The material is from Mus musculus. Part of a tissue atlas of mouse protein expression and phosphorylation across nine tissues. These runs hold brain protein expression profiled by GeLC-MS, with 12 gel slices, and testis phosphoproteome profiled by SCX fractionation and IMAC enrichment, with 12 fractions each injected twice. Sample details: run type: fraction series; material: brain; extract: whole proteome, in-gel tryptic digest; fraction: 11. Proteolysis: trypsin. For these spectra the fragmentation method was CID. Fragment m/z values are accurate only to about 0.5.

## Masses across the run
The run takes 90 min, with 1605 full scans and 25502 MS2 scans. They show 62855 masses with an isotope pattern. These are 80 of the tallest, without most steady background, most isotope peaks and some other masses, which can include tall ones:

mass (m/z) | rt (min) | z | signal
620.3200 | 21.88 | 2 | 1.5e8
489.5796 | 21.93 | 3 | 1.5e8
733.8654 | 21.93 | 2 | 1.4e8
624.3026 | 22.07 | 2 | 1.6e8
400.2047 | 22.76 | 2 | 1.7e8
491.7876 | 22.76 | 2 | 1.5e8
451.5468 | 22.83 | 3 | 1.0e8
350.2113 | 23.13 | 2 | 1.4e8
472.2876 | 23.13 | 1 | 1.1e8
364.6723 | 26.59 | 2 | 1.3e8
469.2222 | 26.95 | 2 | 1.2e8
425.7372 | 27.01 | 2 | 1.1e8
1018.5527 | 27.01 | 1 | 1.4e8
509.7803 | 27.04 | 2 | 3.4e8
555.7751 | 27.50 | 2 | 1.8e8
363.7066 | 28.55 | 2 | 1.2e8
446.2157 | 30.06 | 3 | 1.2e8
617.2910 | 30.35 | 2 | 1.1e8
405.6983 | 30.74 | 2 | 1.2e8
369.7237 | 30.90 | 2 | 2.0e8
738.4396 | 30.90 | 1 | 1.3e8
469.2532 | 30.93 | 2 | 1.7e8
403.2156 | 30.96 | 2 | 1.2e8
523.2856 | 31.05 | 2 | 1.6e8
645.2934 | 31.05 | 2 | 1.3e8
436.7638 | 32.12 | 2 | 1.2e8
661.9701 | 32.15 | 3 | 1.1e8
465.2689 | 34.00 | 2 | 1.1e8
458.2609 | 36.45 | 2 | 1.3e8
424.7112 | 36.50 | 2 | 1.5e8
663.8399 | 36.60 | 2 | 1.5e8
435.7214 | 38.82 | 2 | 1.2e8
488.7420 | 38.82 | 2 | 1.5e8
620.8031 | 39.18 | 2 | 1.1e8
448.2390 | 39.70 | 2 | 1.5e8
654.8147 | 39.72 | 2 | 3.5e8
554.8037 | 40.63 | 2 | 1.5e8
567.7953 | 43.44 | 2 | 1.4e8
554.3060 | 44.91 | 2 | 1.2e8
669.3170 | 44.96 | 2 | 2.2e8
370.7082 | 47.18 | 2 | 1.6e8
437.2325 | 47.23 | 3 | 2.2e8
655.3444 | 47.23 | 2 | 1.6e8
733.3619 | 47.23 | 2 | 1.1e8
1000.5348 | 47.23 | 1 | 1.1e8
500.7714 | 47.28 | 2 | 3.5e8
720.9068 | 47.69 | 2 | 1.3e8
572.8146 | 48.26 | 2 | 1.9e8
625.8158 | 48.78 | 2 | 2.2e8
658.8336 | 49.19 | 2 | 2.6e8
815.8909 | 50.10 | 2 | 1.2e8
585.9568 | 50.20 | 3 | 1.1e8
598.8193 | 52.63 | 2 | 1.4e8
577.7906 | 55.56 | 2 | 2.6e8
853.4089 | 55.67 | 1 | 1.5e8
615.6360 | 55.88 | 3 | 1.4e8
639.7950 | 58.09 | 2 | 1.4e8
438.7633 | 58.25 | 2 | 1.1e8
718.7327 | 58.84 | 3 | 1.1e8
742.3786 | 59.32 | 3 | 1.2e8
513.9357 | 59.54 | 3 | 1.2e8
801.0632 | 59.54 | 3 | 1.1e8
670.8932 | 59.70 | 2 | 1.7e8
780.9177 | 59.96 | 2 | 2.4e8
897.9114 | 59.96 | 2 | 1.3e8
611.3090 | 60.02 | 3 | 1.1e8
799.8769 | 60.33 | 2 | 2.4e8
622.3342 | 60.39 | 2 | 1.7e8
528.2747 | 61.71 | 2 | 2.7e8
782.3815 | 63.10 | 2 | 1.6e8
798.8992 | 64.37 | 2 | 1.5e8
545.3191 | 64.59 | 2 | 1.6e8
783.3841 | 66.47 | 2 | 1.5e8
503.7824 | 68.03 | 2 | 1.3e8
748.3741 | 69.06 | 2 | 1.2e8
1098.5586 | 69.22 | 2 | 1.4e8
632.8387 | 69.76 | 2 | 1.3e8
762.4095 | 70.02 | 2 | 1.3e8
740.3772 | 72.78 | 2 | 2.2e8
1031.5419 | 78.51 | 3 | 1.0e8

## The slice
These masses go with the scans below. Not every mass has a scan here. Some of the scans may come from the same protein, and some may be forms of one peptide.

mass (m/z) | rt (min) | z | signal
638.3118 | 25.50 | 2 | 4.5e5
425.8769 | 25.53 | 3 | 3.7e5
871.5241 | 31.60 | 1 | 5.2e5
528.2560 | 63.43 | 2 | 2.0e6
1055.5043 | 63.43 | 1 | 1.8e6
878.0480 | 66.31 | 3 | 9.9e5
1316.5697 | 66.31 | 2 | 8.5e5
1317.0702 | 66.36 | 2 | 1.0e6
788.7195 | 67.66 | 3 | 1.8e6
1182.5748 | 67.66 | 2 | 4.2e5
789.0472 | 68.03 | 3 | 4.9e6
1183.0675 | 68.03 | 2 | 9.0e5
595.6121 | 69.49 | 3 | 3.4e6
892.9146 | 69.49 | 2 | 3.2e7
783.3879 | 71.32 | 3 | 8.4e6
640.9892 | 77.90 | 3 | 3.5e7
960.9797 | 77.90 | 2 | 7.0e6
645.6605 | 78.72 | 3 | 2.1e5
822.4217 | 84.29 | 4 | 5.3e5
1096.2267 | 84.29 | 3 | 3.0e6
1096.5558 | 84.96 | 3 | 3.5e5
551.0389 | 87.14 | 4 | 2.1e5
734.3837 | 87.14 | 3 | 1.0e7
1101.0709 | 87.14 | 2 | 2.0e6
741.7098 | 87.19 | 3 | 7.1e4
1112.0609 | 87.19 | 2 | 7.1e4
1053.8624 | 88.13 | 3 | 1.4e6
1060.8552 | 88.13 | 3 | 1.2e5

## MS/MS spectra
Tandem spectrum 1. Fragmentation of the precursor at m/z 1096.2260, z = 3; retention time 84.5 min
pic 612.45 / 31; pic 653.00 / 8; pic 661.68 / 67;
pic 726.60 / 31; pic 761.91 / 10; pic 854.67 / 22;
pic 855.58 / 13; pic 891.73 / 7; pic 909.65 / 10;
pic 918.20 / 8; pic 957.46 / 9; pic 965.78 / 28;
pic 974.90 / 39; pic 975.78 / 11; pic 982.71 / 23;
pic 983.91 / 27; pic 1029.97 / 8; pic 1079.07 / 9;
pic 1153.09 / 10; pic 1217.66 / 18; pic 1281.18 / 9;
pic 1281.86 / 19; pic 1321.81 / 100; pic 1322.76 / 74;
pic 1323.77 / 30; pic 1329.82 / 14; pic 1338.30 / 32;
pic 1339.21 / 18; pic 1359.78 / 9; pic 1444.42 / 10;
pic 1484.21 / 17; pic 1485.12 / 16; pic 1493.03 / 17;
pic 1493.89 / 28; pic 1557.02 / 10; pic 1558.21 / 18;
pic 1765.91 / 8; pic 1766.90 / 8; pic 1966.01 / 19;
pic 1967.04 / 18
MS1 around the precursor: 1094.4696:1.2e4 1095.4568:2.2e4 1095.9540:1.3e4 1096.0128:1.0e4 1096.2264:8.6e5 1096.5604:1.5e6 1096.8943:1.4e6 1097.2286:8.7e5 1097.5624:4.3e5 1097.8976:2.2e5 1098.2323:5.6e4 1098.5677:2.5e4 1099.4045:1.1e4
Best hit: KLDLDNSGSLSVEEFMSLPELQQNPLVQR (prob. 90%)
From: Calcineurin subunit B type 1 (Ppp3r1, Q63810)
Fragment ions:
1321.81  y11
1322.76  y11 isotope
661.68  y11^2
974.90  b18-H2O^2
1338.30  b24^2
612.45  y5
726.60  y6
983.91  b18^2
982.71  y8
854.67  y7
1966.01  b18
1967.04  b18 isotope
1493.03  b27^2
1484.21  b27-H2O^2 or b27-NH3^2
855.58  y7 isotope
761.91  y13^2
1557.02  b28^2
1153.09  b21^2
1079.07  y18^2
1281.18  b23^2
918.20  b17-H2O^2
1029.97  y17^2
1765.91  b16
1766.90  b16 isotope
891.73  y15-H2O^2

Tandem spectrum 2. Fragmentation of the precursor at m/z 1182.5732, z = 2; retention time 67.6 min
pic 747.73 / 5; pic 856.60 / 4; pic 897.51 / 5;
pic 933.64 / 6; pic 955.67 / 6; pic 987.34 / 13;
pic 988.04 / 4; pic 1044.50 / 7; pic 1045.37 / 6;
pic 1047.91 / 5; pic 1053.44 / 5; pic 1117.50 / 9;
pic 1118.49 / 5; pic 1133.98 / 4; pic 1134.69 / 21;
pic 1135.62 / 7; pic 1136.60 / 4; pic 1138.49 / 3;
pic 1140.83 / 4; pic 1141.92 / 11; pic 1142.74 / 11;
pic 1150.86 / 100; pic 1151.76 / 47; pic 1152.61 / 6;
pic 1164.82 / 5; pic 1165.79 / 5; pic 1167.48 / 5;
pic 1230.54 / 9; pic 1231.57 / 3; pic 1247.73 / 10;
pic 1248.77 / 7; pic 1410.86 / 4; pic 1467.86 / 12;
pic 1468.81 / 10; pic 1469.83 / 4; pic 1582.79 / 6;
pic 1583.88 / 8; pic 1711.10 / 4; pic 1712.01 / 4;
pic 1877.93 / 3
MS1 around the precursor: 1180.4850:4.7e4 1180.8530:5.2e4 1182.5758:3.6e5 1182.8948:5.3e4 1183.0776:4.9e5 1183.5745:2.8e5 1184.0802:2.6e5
Best hit: IYDM[Oxidation]DKDGYISNGELFQVLK (prob. 99%)
From: Calcineurin subunit B type 1 (Ppp3r1, Q63810)
Fragment ions:
1134.69  y10
987.34  y17^2
1467.86  y13
1468.81  y13 isotope
1247.73  y11
1230.54  b10
1117.50  b9
1135.62  y10 isotope
1248.77  y11 isotope
1582.79  y14
933.64  y8
897.51  b7
1118.49  b9 isotope
747.73  y6
1711.10  y15
1410.86  y12
1712.01  y15 isotope
1231.57  b10 isotope
1877.93  b16

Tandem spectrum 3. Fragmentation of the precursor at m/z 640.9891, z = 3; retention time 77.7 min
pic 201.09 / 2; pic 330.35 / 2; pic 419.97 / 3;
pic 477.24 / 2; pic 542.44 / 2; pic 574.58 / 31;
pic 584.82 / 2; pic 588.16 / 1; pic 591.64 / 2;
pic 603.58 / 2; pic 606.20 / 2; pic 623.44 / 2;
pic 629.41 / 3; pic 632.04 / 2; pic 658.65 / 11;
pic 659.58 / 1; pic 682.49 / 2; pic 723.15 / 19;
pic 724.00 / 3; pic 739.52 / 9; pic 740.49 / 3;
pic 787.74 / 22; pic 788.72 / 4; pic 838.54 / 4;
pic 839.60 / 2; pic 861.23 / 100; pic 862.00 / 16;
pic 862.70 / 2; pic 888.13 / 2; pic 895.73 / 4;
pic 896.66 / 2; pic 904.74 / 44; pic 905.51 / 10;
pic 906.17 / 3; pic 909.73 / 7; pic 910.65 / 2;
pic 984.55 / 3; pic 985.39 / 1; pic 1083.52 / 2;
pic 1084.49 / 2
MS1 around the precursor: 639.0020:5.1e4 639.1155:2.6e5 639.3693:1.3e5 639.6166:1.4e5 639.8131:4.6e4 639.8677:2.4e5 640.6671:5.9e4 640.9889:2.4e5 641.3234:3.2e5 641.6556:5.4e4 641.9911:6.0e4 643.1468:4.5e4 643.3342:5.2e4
Best hit: ISFEEFC[Carbamidomethyl]AVVGGLDIHK (prob. 99%)
From: Calcineurin subunit B type 1 (Ppp3r1, Q63810)
Fragment ions:
861.23  y15^2
904.74  y16^2
574.58  y15^3
787.74  y14^2
723.15  y13^2
658.65  y12^2
739.52  y7
838.54  y8
740.49  y7 isotope
419.97  y8^2
984.55  b8
542.44  b9^2
839.60  y8 isotope
330.35  b3-H2O
1083.52  b9
584.82  y11^2
985.39  b8 isotope

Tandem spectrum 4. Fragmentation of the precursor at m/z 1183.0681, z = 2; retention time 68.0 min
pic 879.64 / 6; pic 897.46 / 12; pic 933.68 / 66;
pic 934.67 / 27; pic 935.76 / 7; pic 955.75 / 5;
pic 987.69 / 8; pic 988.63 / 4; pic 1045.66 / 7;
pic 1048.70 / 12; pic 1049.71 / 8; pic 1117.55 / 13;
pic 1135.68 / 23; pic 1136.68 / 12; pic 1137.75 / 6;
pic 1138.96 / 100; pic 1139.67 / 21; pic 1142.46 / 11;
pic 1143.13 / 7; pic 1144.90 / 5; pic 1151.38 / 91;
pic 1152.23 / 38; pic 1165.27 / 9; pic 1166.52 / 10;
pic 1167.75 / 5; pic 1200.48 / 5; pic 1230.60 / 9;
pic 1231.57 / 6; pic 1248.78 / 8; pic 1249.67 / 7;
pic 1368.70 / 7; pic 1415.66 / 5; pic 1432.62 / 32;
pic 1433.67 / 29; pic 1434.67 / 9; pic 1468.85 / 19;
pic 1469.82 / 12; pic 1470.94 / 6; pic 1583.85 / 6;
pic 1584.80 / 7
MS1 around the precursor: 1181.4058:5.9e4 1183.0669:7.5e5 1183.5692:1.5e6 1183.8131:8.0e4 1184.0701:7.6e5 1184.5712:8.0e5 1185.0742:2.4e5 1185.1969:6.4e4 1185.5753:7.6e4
Compared with scan 2, this peptide measures about 0.99 Da heavier. Recurring here: scan 2's b7, b9, b10, y8 and y17^2.
Best hit: IYDM[Oxidation]DKDGYISN[Deamidated]GELFQVLK (prob. 90%)
From: Calcineurin subunit B type 1 (Ppp3r1, Q63810)
Fragment ions:
933.68  y8
1432.62  b12
1433.67  b12 isotope
934.67  y8 isotope
1135.68  y10
1468.85  y13
1117.55  b9
1136.68  y10 isotope
1048.70  y9
897.46  b7
1469.82  y13 isotope
1230.60  b10
987.69  y17^2
1248.78  y11
1049.71  y9 isotope
1249.67  y11 isotope
1584.80  y14 isotope
1231.57  b10 isotope
1583.85  y14
1415.66  b12-NH3

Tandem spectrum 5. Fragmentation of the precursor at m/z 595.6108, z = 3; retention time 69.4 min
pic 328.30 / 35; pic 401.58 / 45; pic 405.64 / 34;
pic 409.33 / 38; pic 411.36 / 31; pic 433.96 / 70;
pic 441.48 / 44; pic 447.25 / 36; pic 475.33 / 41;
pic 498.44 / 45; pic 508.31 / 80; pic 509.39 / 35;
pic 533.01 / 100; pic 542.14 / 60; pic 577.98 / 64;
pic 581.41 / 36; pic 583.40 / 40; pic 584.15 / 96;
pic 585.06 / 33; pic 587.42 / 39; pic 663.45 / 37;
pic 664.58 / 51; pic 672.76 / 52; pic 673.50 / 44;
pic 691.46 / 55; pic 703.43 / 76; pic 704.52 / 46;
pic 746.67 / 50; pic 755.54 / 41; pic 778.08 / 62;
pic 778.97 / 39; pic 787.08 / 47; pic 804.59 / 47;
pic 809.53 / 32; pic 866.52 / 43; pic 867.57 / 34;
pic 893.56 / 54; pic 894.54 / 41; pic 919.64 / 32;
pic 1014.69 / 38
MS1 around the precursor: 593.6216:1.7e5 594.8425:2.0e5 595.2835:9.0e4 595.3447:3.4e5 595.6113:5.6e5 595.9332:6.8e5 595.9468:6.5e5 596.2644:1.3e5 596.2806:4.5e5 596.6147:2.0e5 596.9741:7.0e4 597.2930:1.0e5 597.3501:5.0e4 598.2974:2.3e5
Best hit: VIDIFDTDGN[Deamidated]GEVDFK (prob. 95%)
From: Calcineurin subunit B type 1 (Ppp3r1, Q63810)
Fragment ions:
508.31  y4
703.43  b6
433.96  y8^2
542.14  y10^2
672.76  y12^2
746.67  b14^2
787.08  y14^2
804.59  b7
441.48  b4
866.52  y8
409.33  y3
328.30  b3
509.39  y4 isotope
919.64  b8
809.53  y7

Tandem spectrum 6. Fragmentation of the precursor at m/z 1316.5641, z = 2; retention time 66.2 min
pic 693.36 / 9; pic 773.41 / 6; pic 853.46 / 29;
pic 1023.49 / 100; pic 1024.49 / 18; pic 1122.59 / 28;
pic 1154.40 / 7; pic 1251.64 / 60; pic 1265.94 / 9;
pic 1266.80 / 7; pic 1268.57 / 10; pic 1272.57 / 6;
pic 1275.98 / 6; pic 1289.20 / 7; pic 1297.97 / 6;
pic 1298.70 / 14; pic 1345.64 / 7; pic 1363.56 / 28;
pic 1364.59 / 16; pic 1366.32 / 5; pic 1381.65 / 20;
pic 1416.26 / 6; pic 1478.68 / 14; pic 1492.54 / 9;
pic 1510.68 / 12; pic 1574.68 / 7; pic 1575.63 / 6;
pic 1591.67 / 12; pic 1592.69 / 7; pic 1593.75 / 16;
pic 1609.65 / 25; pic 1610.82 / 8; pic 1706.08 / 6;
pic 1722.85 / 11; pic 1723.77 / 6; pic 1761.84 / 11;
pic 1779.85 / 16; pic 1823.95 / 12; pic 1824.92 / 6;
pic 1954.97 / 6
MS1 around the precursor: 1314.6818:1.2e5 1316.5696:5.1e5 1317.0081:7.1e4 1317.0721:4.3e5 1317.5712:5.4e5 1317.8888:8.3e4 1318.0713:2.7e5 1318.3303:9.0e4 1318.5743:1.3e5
Best hit: ESFEGQMTEDNIEVGIC[Carbamidomethyl]NEAGFR (prob. 99%)
From: Proteasome subunit alpha type-2 (Psma2, P49722)
Fragment ions:
1023.49  y9
1251.64  y11
853.46  y7
1363.56  b12-H2O
1122.59  y10
1609.65  b14
1381.65  b12
1024.49  y9 isotope
1779.85  b16
1593.75  y14
1478.68  y13
1823.95  y16
1591.67  b14-H2O
1510.68  b13
1722.85  y15
1761.84  b16-H2O
1268.57  b11
1492.54  b13-H2O
693.36  y6
1610.82  b14 isotope
1154.40  b10
1954.97  y17
1723.77  y15 isotope
1824.92  y16 isotope

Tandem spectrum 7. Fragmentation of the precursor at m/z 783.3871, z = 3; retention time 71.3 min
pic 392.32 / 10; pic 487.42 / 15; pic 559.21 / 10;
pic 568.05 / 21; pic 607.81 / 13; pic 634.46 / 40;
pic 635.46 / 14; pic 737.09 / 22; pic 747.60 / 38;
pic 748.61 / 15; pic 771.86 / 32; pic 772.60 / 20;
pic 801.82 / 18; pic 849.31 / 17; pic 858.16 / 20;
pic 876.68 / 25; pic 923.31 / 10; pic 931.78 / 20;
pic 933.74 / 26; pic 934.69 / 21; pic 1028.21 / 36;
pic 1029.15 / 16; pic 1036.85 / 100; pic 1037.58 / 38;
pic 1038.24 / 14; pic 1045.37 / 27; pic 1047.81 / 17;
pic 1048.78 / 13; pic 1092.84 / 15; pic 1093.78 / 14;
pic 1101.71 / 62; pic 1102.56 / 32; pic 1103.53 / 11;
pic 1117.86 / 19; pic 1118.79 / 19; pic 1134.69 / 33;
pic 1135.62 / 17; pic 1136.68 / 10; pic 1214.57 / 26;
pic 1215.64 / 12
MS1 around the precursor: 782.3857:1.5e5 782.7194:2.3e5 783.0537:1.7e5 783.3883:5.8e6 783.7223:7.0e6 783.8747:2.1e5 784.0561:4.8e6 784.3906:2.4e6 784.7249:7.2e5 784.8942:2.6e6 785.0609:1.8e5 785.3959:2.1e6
Against scan 2, the neutral mass is about 15.99 Da lighter. The peaks in common include scan 2's y6, y8 and y10. Shifted by that mass: scan 2's b10 to 1214.57.
Best hit: IYDMDKDGYISNGELFQVLK (prob. 99%)
From: Calcineurin subunit B type 1 (Ppp3r1, Q63810)
Fragment ions:
1036.85  y18^2
1101.71  b19^2 or b9
634.46  y5
747.60  y6
1134.69  y10
1045.37  b18^2
1214.57  b10
933.74  y8
876.68  y7
737.09  b13^2
568.05  y10^2
931.78  b16^2
858.16  b15^2
801.82  b14^2
1135.62  y10 isotope
1047.81  y9
1092.84  b19-H2O^2
487.42  y4
748.61  y6 isotope
635.46  y5 isotope
607.81  b10^2
1048.78  y9 isotope
1215.64  b10 isotope
392.32  b3

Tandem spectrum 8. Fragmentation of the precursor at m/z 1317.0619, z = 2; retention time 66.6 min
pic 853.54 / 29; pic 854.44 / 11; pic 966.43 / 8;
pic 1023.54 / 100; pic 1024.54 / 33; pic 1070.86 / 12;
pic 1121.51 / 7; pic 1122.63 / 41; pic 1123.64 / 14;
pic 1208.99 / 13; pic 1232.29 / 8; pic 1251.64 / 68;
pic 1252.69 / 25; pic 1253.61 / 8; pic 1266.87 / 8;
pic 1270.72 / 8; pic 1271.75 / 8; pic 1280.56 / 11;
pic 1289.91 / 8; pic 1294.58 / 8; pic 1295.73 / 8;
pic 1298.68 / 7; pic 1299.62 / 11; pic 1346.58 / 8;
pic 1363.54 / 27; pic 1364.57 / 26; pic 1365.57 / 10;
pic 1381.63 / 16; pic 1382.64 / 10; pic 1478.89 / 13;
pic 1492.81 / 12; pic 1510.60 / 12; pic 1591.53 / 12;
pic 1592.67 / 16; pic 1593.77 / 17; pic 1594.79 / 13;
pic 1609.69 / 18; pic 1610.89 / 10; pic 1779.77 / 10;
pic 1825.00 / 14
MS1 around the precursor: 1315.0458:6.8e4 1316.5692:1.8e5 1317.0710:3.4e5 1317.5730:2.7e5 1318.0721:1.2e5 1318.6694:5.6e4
Best hit: ESFEGQMTEDNIEVGIC[Carbamidomethyl]NEAGFR picked at isotope +1 (prob. 60%) / ESFEGQMTEDNIEVGIC[Carbamidomethyl]N[Deamidated]EAGFR (prob. 25%) / something else (prob. 15%)
From: Proteasome subunit alpha type-2 (Psma2, P49722)
Fragment ions, assuming the first:
1023.54  y9
1251.64  y11
1122.63  y10
1024.54  y9 isotope
853.54  y7
1363.54  b12-H2O
1252.69  y11 isotope
1609.69  b14
1593.77  y14
1592.67  b14-NH3
1381.63  b12
1123.64  y10 isotope
1478.89  y13
1594.79  y14 isotope
1070.86  y19^2
1510.60  b13
854.44  y7 isotope
1382.64  b12 isotope
1779.77  b16
966.43  y8
1346.58  y12-H2O

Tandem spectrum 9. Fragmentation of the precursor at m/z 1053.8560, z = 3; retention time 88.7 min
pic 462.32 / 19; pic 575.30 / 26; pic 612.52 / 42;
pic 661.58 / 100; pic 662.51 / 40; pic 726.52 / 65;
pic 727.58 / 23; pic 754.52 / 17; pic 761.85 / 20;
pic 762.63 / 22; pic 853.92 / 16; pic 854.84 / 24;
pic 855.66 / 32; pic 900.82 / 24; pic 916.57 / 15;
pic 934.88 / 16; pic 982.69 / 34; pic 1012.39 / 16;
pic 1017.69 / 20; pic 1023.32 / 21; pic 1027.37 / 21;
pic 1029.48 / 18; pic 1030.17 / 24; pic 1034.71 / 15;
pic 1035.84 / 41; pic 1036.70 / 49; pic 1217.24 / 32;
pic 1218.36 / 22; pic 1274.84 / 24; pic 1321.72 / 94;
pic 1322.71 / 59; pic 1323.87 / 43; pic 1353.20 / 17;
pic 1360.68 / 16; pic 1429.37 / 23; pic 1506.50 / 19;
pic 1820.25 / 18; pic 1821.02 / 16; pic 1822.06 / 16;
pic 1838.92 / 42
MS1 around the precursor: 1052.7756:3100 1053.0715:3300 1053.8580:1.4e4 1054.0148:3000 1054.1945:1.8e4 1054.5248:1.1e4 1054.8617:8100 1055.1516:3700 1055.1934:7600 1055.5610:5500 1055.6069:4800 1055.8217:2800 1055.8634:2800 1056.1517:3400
Relative to scan 1, the neutral mass is about 127.11 Da lighter. The peaks in common include scan 1's y5, y6, y8, y11, y11^2, y13^2 and y17^2. Shifted by that mass, divided by the ion's charge: scan 1's b18 to 1838.92 (b17 here), b24^2 to 1274.84 (b23^2 here), b27^2 to 1429.37 (b26^2 here).
Best hit: LDLDN[Deamidated]SGSLSVEEFMSLPELQQNPLVQR (prob. 75%) / something else (prob. 25%)
From: Calcineurin subunit B type 1 (Ppp3r1, Q63810), if the peptide is right
Fragment ions:
661.58  y11^2
1321.72  y11
726.52  y6
1322.71  y11 isotope
612.52  y5
1838.92  b17
982.69  y8
1274.84  b23^2
900.82  y15^2
727.58  y6 isotope
1429.37  b26^2
761.85  y13^2
1029.48  y17^2
754.52  b14^2
1360.68  b13
916.57  b9

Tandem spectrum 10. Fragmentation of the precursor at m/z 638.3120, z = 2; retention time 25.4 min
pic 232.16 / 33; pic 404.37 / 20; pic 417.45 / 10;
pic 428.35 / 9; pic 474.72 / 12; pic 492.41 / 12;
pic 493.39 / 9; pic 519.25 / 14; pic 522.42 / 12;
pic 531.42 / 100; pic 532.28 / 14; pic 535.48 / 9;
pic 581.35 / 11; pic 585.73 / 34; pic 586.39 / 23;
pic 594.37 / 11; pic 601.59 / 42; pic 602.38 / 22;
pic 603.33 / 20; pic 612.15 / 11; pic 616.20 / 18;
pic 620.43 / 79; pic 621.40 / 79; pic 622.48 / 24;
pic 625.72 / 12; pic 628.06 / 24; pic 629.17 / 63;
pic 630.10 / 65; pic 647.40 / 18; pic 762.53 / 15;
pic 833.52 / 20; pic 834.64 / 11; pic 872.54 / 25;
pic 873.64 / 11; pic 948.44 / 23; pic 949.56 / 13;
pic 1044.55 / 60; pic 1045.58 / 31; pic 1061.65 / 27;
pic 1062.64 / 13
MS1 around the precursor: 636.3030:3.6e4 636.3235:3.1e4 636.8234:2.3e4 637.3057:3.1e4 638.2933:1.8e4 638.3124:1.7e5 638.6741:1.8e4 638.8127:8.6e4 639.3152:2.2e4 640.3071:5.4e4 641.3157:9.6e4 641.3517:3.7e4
Best hit: TIIN[Deamidated]ADKDGDGR (prob. 98%)
From: Calcineurin subunit B type 1 (Ppp3r1, Q63810)
Fragment ions:
531.42  y10^2
1044.55  b10
232.16  y2
1045.58  b10 isotope
1061.65  y10
872.54  b8
948.44  y9
404.37  y4
833.52  y8
647.40  y6
762.53  y7
519.25  y5
1062.64  y10 isotope
949.56  y9 isotope
474.72  y9^2
873.64  b8 isotope
834.64  y8 isotope
417.45  y8^2

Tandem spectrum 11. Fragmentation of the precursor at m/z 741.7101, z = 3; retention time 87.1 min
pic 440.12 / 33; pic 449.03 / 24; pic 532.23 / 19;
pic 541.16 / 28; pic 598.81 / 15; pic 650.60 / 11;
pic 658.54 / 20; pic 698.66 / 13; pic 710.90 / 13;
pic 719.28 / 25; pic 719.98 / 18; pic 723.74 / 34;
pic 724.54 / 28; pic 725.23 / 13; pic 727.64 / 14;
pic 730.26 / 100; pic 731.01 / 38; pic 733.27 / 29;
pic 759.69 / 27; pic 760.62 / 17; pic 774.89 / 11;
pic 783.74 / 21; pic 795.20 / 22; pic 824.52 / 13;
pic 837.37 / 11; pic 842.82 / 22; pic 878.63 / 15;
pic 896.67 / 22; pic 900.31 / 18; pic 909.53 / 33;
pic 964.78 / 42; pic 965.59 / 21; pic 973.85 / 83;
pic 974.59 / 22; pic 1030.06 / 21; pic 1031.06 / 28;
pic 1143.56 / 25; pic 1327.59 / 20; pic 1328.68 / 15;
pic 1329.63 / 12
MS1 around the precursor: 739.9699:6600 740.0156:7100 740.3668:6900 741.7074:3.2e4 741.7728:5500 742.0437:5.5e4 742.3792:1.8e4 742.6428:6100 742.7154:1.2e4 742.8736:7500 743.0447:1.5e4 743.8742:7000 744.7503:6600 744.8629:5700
Best hit: YNEDLELEDAIHTAILTLK and a sodium ion in place of a proton (+21.982 Da), position not fixed by the fragments (prob. 90%)
From: Proteasome subunit alpha type-2 (Psma2, P49722)
Fragment ions:
730.26  y13^2
973.85  y17^2
964.78  y17-H2O^2
733.27  b12^2
541.16  y10^2
759.69  y7
1143.56  b9
449.03  y8^2
896.67  y8
795.20  y14^2
1030.06  b18-H2O^2
783.74  b13^2
658.54  y6
1327.59  b11
900.31  y16-H2O^2
760.62  y7 isotope
878.63  y8-H2O
598.81  b10-H2O^2 or y11^2
1328.68  b11 isotope

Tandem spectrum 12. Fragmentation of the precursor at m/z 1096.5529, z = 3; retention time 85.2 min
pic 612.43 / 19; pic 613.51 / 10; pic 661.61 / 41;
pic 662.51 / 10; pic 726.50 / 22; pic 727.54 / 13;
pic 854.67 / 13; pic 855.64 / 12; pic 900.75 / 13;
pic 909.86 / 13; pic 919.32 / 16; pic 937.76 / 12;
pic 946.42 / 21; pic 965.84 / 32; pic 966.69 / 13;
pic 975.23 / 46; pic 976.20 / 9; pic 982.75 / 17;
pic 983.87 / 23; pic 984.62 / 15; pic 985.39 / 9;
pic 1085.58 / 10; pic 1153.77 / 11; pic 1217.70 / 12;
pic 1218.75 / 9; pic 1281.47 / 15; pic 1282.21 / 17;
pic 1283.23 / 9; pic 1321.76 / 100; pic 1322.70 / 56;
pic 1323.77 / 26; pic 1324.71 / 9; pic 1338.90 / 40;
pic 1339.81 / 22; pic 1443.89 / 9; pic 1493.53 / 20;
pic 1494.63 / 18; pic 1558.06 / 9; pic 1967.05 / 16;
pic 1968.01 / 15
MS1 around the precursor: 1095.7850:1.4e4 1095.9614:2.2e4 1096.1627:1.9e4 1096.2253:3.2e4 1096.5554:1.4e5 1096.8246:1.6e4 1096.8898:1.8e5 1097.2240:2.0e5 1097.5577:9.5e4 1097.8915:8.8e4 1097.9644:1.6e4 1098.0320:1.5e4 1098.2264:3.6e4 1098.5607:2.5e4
Against scan 1, the neutral mass is about 0.98 Da heavier. Shared peaks include that scan's b18^2, b27^2, y5, y6, y7, y8, y11 and y11^2.
Best hit: KLDLDN[Deamidated]SGSLSVEEFMSLPELQQNPLVQR (prob. 65%) / something else (prob. 35%)
From: Calcineurin subunit B type 1 (Ppp3r1, Q63810), if the peptide is right
Fragment ions:
1321.76  y11
1322.70  y11 isotope
975.23  b18-H2O^2
661.61  y11^2
1338.90  b24^2
983.87  b18^2
726.50  y6
1493.53  b27^2
612.43  y5
982.75  y8
1967.05  b18
1968.01  b18 isotope
854.67  y7
900.75  y15^2
727.54  y6 isotope
1217.70  b22^2
1153.77  b21^2
613.51  y5 isotope
1443.89  b26^2

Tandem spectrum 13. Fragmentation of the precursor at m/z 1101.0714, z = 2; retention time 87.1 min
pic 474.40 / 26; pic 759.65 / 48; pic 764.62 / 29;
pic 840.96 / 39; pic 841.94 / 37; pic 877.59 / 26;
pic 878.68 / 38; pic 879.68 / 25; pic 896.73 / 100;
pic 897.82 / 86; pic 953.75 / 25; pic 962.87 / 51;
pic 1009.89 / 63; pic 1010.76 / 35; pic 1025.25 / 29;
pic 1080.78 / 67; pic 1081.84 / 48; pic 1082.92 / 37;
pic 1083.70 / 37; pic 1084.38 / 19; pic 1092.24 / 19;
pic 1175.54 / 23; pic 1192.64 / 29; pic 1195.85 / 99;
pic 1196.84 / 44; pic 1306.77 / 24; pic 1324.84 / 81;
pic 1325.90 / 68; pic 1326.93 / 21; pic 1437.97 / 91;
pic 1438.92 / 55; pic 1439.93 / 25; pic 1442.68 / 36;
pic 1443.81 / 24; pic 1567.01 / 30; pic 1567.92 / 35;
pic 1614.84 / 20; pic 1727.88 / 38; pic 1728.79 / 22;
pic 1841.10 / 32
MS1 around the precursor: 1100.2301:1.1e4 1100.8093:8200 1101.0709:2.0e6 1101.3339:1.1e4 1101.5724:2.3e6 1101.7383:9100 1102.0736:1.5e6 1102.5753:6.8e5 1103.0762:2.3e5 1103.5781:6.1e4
Against scan 11, this peptide measures about 21.98 Da lighter. Recurring here: scan 11's y7 and y8. Moved by the same mass, divided by the ion's charge: scan 11's y17^2 to 962.87.
Best hit: YNEDLELEDAIHTAILTLK (prob. 99%)
From: Proteasome subunit alpha type-2 (Psma2, P49722)
Fragment ions:
896.73  y8
1195.85  y11
1437.97  y13
1324.84  y12
1325.90  y12 isotope
1080.78  y10
1009.89  y9
1438.92  y13 isotope
962.87  y17^2
759.65  y7
1081.84  y10 isotope
1196.84  y11 isotope
840.96  y15^2
1727.88  b15
878.68  y8-H2O
1442.68  b12
1567.92  y14 isotope
1010.76  y9 isotope
1841.10  b16
1567.01  y14
764.62  b6
1192.64  b10
474.40  y4
877.59  b7
953.75  y17-H2O^2
1443.81  b12 isotope
1306.77  y12-H2O
1175.54  b10-NH3
1728.79  b15 isotope
1614.84  b14
1092.24  parent-H2O^2

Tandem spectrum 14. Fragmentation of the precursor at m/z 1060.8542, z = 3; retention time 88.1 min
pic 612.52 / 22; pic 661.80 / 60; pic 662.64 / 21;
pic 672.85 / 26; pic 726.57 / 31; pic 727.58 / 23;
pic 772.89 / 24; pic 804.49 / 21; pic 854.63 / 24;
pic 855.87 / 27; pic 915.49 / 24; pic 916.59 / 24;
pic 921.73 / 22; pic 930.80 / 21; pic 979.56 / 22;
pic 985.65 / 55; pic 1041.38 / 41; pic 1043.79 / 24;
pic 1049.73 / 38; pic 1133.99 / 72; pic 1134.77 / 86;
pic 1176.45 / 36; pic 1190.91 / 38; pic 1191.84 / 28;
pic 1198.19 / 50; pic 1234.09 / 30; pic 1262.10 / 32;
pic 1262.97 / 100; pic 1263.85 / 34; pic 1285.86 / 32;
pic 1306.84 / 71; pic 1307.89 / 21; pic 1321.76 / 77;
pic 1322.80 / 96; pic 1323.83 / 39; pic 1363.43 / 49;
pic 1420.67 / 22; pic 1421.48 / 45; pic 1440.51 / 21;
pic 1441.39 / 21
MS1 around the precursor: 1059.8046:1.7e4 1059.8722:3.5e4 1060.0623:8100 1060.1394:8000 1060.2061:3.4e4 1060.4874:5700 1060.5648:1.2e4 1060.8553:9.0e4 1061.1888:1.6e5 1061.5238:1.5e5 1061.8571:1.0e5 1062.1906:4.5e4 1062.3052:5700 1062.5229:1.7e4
Best hit: LDLDNSGSLSVEEFMSLPELQQNPLVQR with a sodium ion in place of a proton (+21.982 Da) (unlocalised) (prob. 40%) / something else (prob. 60%)
From: Calcineurin subunit B type 1 (Ppp3r1, Q63810), if the peptide is right
Fragment ions:
1321.76  y11
1133.99  y19^2
1262.10  y22^2
726.57  y6
1234.09  y21^2
915.49  b9
1043.79  b19^2
854.63  y7
1420.67  y25^2
612.52  y5
921.73  b17-H2O^2
930.80  b17^2

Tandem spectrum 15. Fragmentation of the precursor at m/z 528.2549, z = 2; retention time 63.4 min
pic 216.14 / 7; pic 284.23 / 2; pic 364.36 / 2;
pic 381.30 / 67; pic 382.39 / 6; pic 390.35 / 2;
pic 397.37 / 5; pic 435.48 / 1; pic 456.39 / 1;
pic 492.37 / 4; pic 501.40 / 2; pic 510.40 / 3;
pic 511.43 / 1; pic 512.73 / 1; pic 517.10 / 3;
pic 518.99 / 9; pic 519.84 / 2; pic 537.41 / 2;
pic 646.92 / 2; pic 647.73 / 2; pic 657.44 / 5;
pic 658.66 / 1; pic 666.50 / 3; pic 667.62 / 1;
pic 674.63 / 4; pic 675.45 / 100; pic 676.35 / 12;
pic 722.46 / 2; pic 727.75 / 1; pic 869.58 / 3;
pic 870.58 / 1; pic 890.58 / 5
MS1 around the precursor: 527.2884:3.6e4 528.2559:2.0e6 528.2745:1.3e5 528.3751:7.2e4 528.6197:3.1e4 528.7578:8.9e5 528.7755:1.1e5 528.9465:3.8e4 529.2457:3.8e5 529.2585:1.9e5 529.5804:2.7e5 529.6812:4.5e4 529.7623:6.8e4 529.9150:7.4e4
Best hit: EFIEGVSQF (prob. 95%)
From: Calcineurin subunit B type 1 (Ppp3r1, Q63810)
Fragment ions:
675.45  b6
381.30  y3
676.35  b6 isotope
518.99  parent-H2O^2
382.39  y3 isotope
890.58  b8
657.44  b6-H2O
666.50  y6
364.36  y3-NH3
537.41  y5
501.40  b4-H2O
390.35  b3
667.62  y6 isotope

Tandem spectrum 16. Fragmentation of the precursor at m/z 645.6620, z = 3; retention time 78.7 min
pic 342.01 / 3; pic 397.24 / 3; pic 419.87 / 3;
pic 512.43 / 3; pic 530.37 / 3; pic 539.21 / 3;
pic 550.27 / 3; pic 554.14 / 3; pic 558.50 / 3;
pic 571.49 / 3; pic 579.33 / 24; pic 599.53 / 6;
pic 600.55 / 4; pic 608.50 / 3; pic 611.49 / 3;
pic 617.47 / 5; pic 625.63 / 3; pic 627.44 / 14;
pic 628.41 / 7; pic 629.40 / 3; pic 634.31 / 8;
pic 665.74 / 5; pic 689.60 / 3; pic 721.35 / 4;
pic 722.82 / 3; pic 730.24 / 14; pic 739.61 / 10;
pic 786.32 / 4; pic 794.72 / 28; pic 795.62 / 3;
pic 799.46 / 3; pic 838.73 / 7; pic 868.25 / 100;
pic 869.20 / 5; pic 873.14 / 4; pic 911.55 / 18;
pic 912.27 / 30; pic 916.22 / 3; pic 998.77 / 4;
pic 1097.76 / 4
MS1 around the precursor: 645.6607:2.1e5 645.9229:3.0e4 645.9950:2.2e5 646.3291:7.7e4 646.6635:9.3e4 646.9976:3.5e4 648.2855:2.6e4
Compared with scan 3, this peptide measures about 14.02 Da heavier. Shared peaks include scan 3's y7, y8 and y8^2. Shifted by that mass, divided by the ion's charge: scan 3's b8 to 998.77, b9 to 1097.76, y13^2 to 730.24, y14^2 to 794.72, y15^2 to 868.25.
Best hit: ISFEEFC[Propionamide]AVVGGLDIHK (prob. 70%) / something else (prob. 30%)
From: Calcineurin subunit B type 1 (Ppp3r1, Q63810), if the peptide is right
Fragment ions:
868.25  y15^2
794.72  y14^2
579.33  y15^3
911.55  y16^2
730.24  y13^2
627.44  b11^2
739.61  y7
838.73  y8
1097.76  b9
998.77  b8
419.87  y8^2
342.01  y6^2
512.43  y4
625.63  y5

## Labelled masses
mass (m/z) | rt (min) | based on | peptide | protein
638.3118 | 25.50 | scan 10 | TIIN[Deamidated]ADKDGDGR | Ppp3r1
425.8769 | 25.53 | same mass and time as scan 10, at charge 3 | TIIN[Deamidated]ADKDGDGR | Ppp3r1
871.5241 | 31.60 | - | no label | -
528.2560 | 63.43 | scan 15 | EFIEGVSQF | Ppp3r1
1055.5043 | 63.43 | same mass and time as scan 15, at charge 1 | EFIEGVSQF | Ppp3r1
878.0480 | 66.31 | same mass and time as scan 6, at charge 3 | ESFEGQMTEDNIEVGIC[Carbamidomethyl]NEAGFR | Psma2
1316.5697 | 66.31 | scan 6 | ESFEGQMTEDNIEVGIC[Carbamidomethyl]NEAGFR | Psma2
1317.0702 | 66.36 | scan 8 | ESFEGQMTEDNIEVGIC[Carbamidomethyl]NEAGFR picked at isotope +1 (modification uncertain) | Psma2
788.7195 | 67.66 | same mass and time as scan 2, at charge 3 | IYDM[Oxidation]DKDGYISNGELFQVLK | Ppp3r1
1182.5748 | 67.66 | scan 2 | IYDM[Oxidation]DKDGYISNGELFQVLK | Ppp3r1
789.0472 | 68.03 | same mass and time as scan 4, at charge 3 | IYDM[Oxidation]DKDGYISN[Deamidated]GELFQVLK | Ppp3r1
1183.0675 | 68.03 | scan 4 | IYDM[Oxidation]DKDGYISN[Deamidated]GELFQVLK | Ppp3r1
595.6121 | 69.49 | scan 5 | VIDIFDTDGN[Deamidated]GEVDFK | Ppp3r1
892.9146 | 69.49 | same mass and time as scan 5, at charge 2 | VIDIFDTDGN[Deamidated]GEVDFK | Ppp3r1
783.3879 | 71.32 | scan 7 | IYDMDKDGYISNGELFQVLK | Ppp3r1
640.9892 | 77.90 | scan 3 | ISFEEFC[Carbamidomethyl]AVVGGLDIHK | Ppp3r1
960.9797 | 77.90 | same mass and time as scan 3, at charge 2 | ISFEEFC[Carbamidomethyl]AVVGGLDIHK | Ppp3r1
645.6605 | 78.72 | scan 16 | ISFEEFC[Propionamide]AVVGGLDIHK (uncertain) | Ppp3r1, if the peptide is right
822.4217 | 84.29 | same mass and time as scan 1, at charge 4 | KLDLDNSGSLSVEEFMSLPELQQNPLVQR | Ppp3r1
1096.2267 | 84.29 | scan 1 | KLDLDNSGSLSVEEFMSLPELQQNPLVQR | Ppp3r1
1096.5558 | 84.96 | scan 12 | KLDLDN[Deamidated]SGSLSVEEFMSLPELQQNPLVQR (uncertain) | Ppp3r1, if the peptide is right
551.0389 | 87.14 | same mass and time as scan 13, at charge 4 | YNEDLELEDAIHTAILTLK | Psma2
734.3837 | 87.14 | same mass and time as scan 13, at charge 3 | YNEDLELEDAIHTAILTLK | Psma2
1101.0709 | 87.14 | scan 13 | YNEDLELEDAIHTAILTLK | Psma2
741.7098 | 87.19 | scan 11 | YNEDLELEDAIHTAILTLK with a sodium ion in place of a proton (+21.982 Da); the site is not settled | Psma2
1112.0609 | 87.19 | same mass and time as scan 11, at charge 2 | YNEDLELEDAIHTAILTLK, carrying a sodium ion in place of a proton (+21.982 Da) at an undetermined site | Psma2
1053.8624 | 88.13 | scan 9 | LDLDN[Deamidated]SGSLSVEEFMSLPELQQNPLVQR (uncertain) | Ppp3r1, if the peptide is right
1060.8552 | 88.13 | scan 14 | LDLDNSGSLSVEEFMSLPELQQNPLVQR plus a sodium ion in place of a proton (+21.982 Da), site not determined (only a guess) | Ppp3r1, if the peptide is right

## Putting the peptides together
- Scans 1, 2, 3, 4, 5, 7, 10 and 15: 6 peptides of Calcineurin subunit B type 1 (Ppp3r1, Q63810). These scans cover residues 29-82, 98-117 and 136-164 of its 170 residues. Scans 9, 12, 14 and 16 may belong here too.
- Scans 6, 8, 11 and 13: 2 peptides of Proteasome subunit alpha type-2 (Psma2, P49722). These scans cover residues 178-219 of its 234 residues.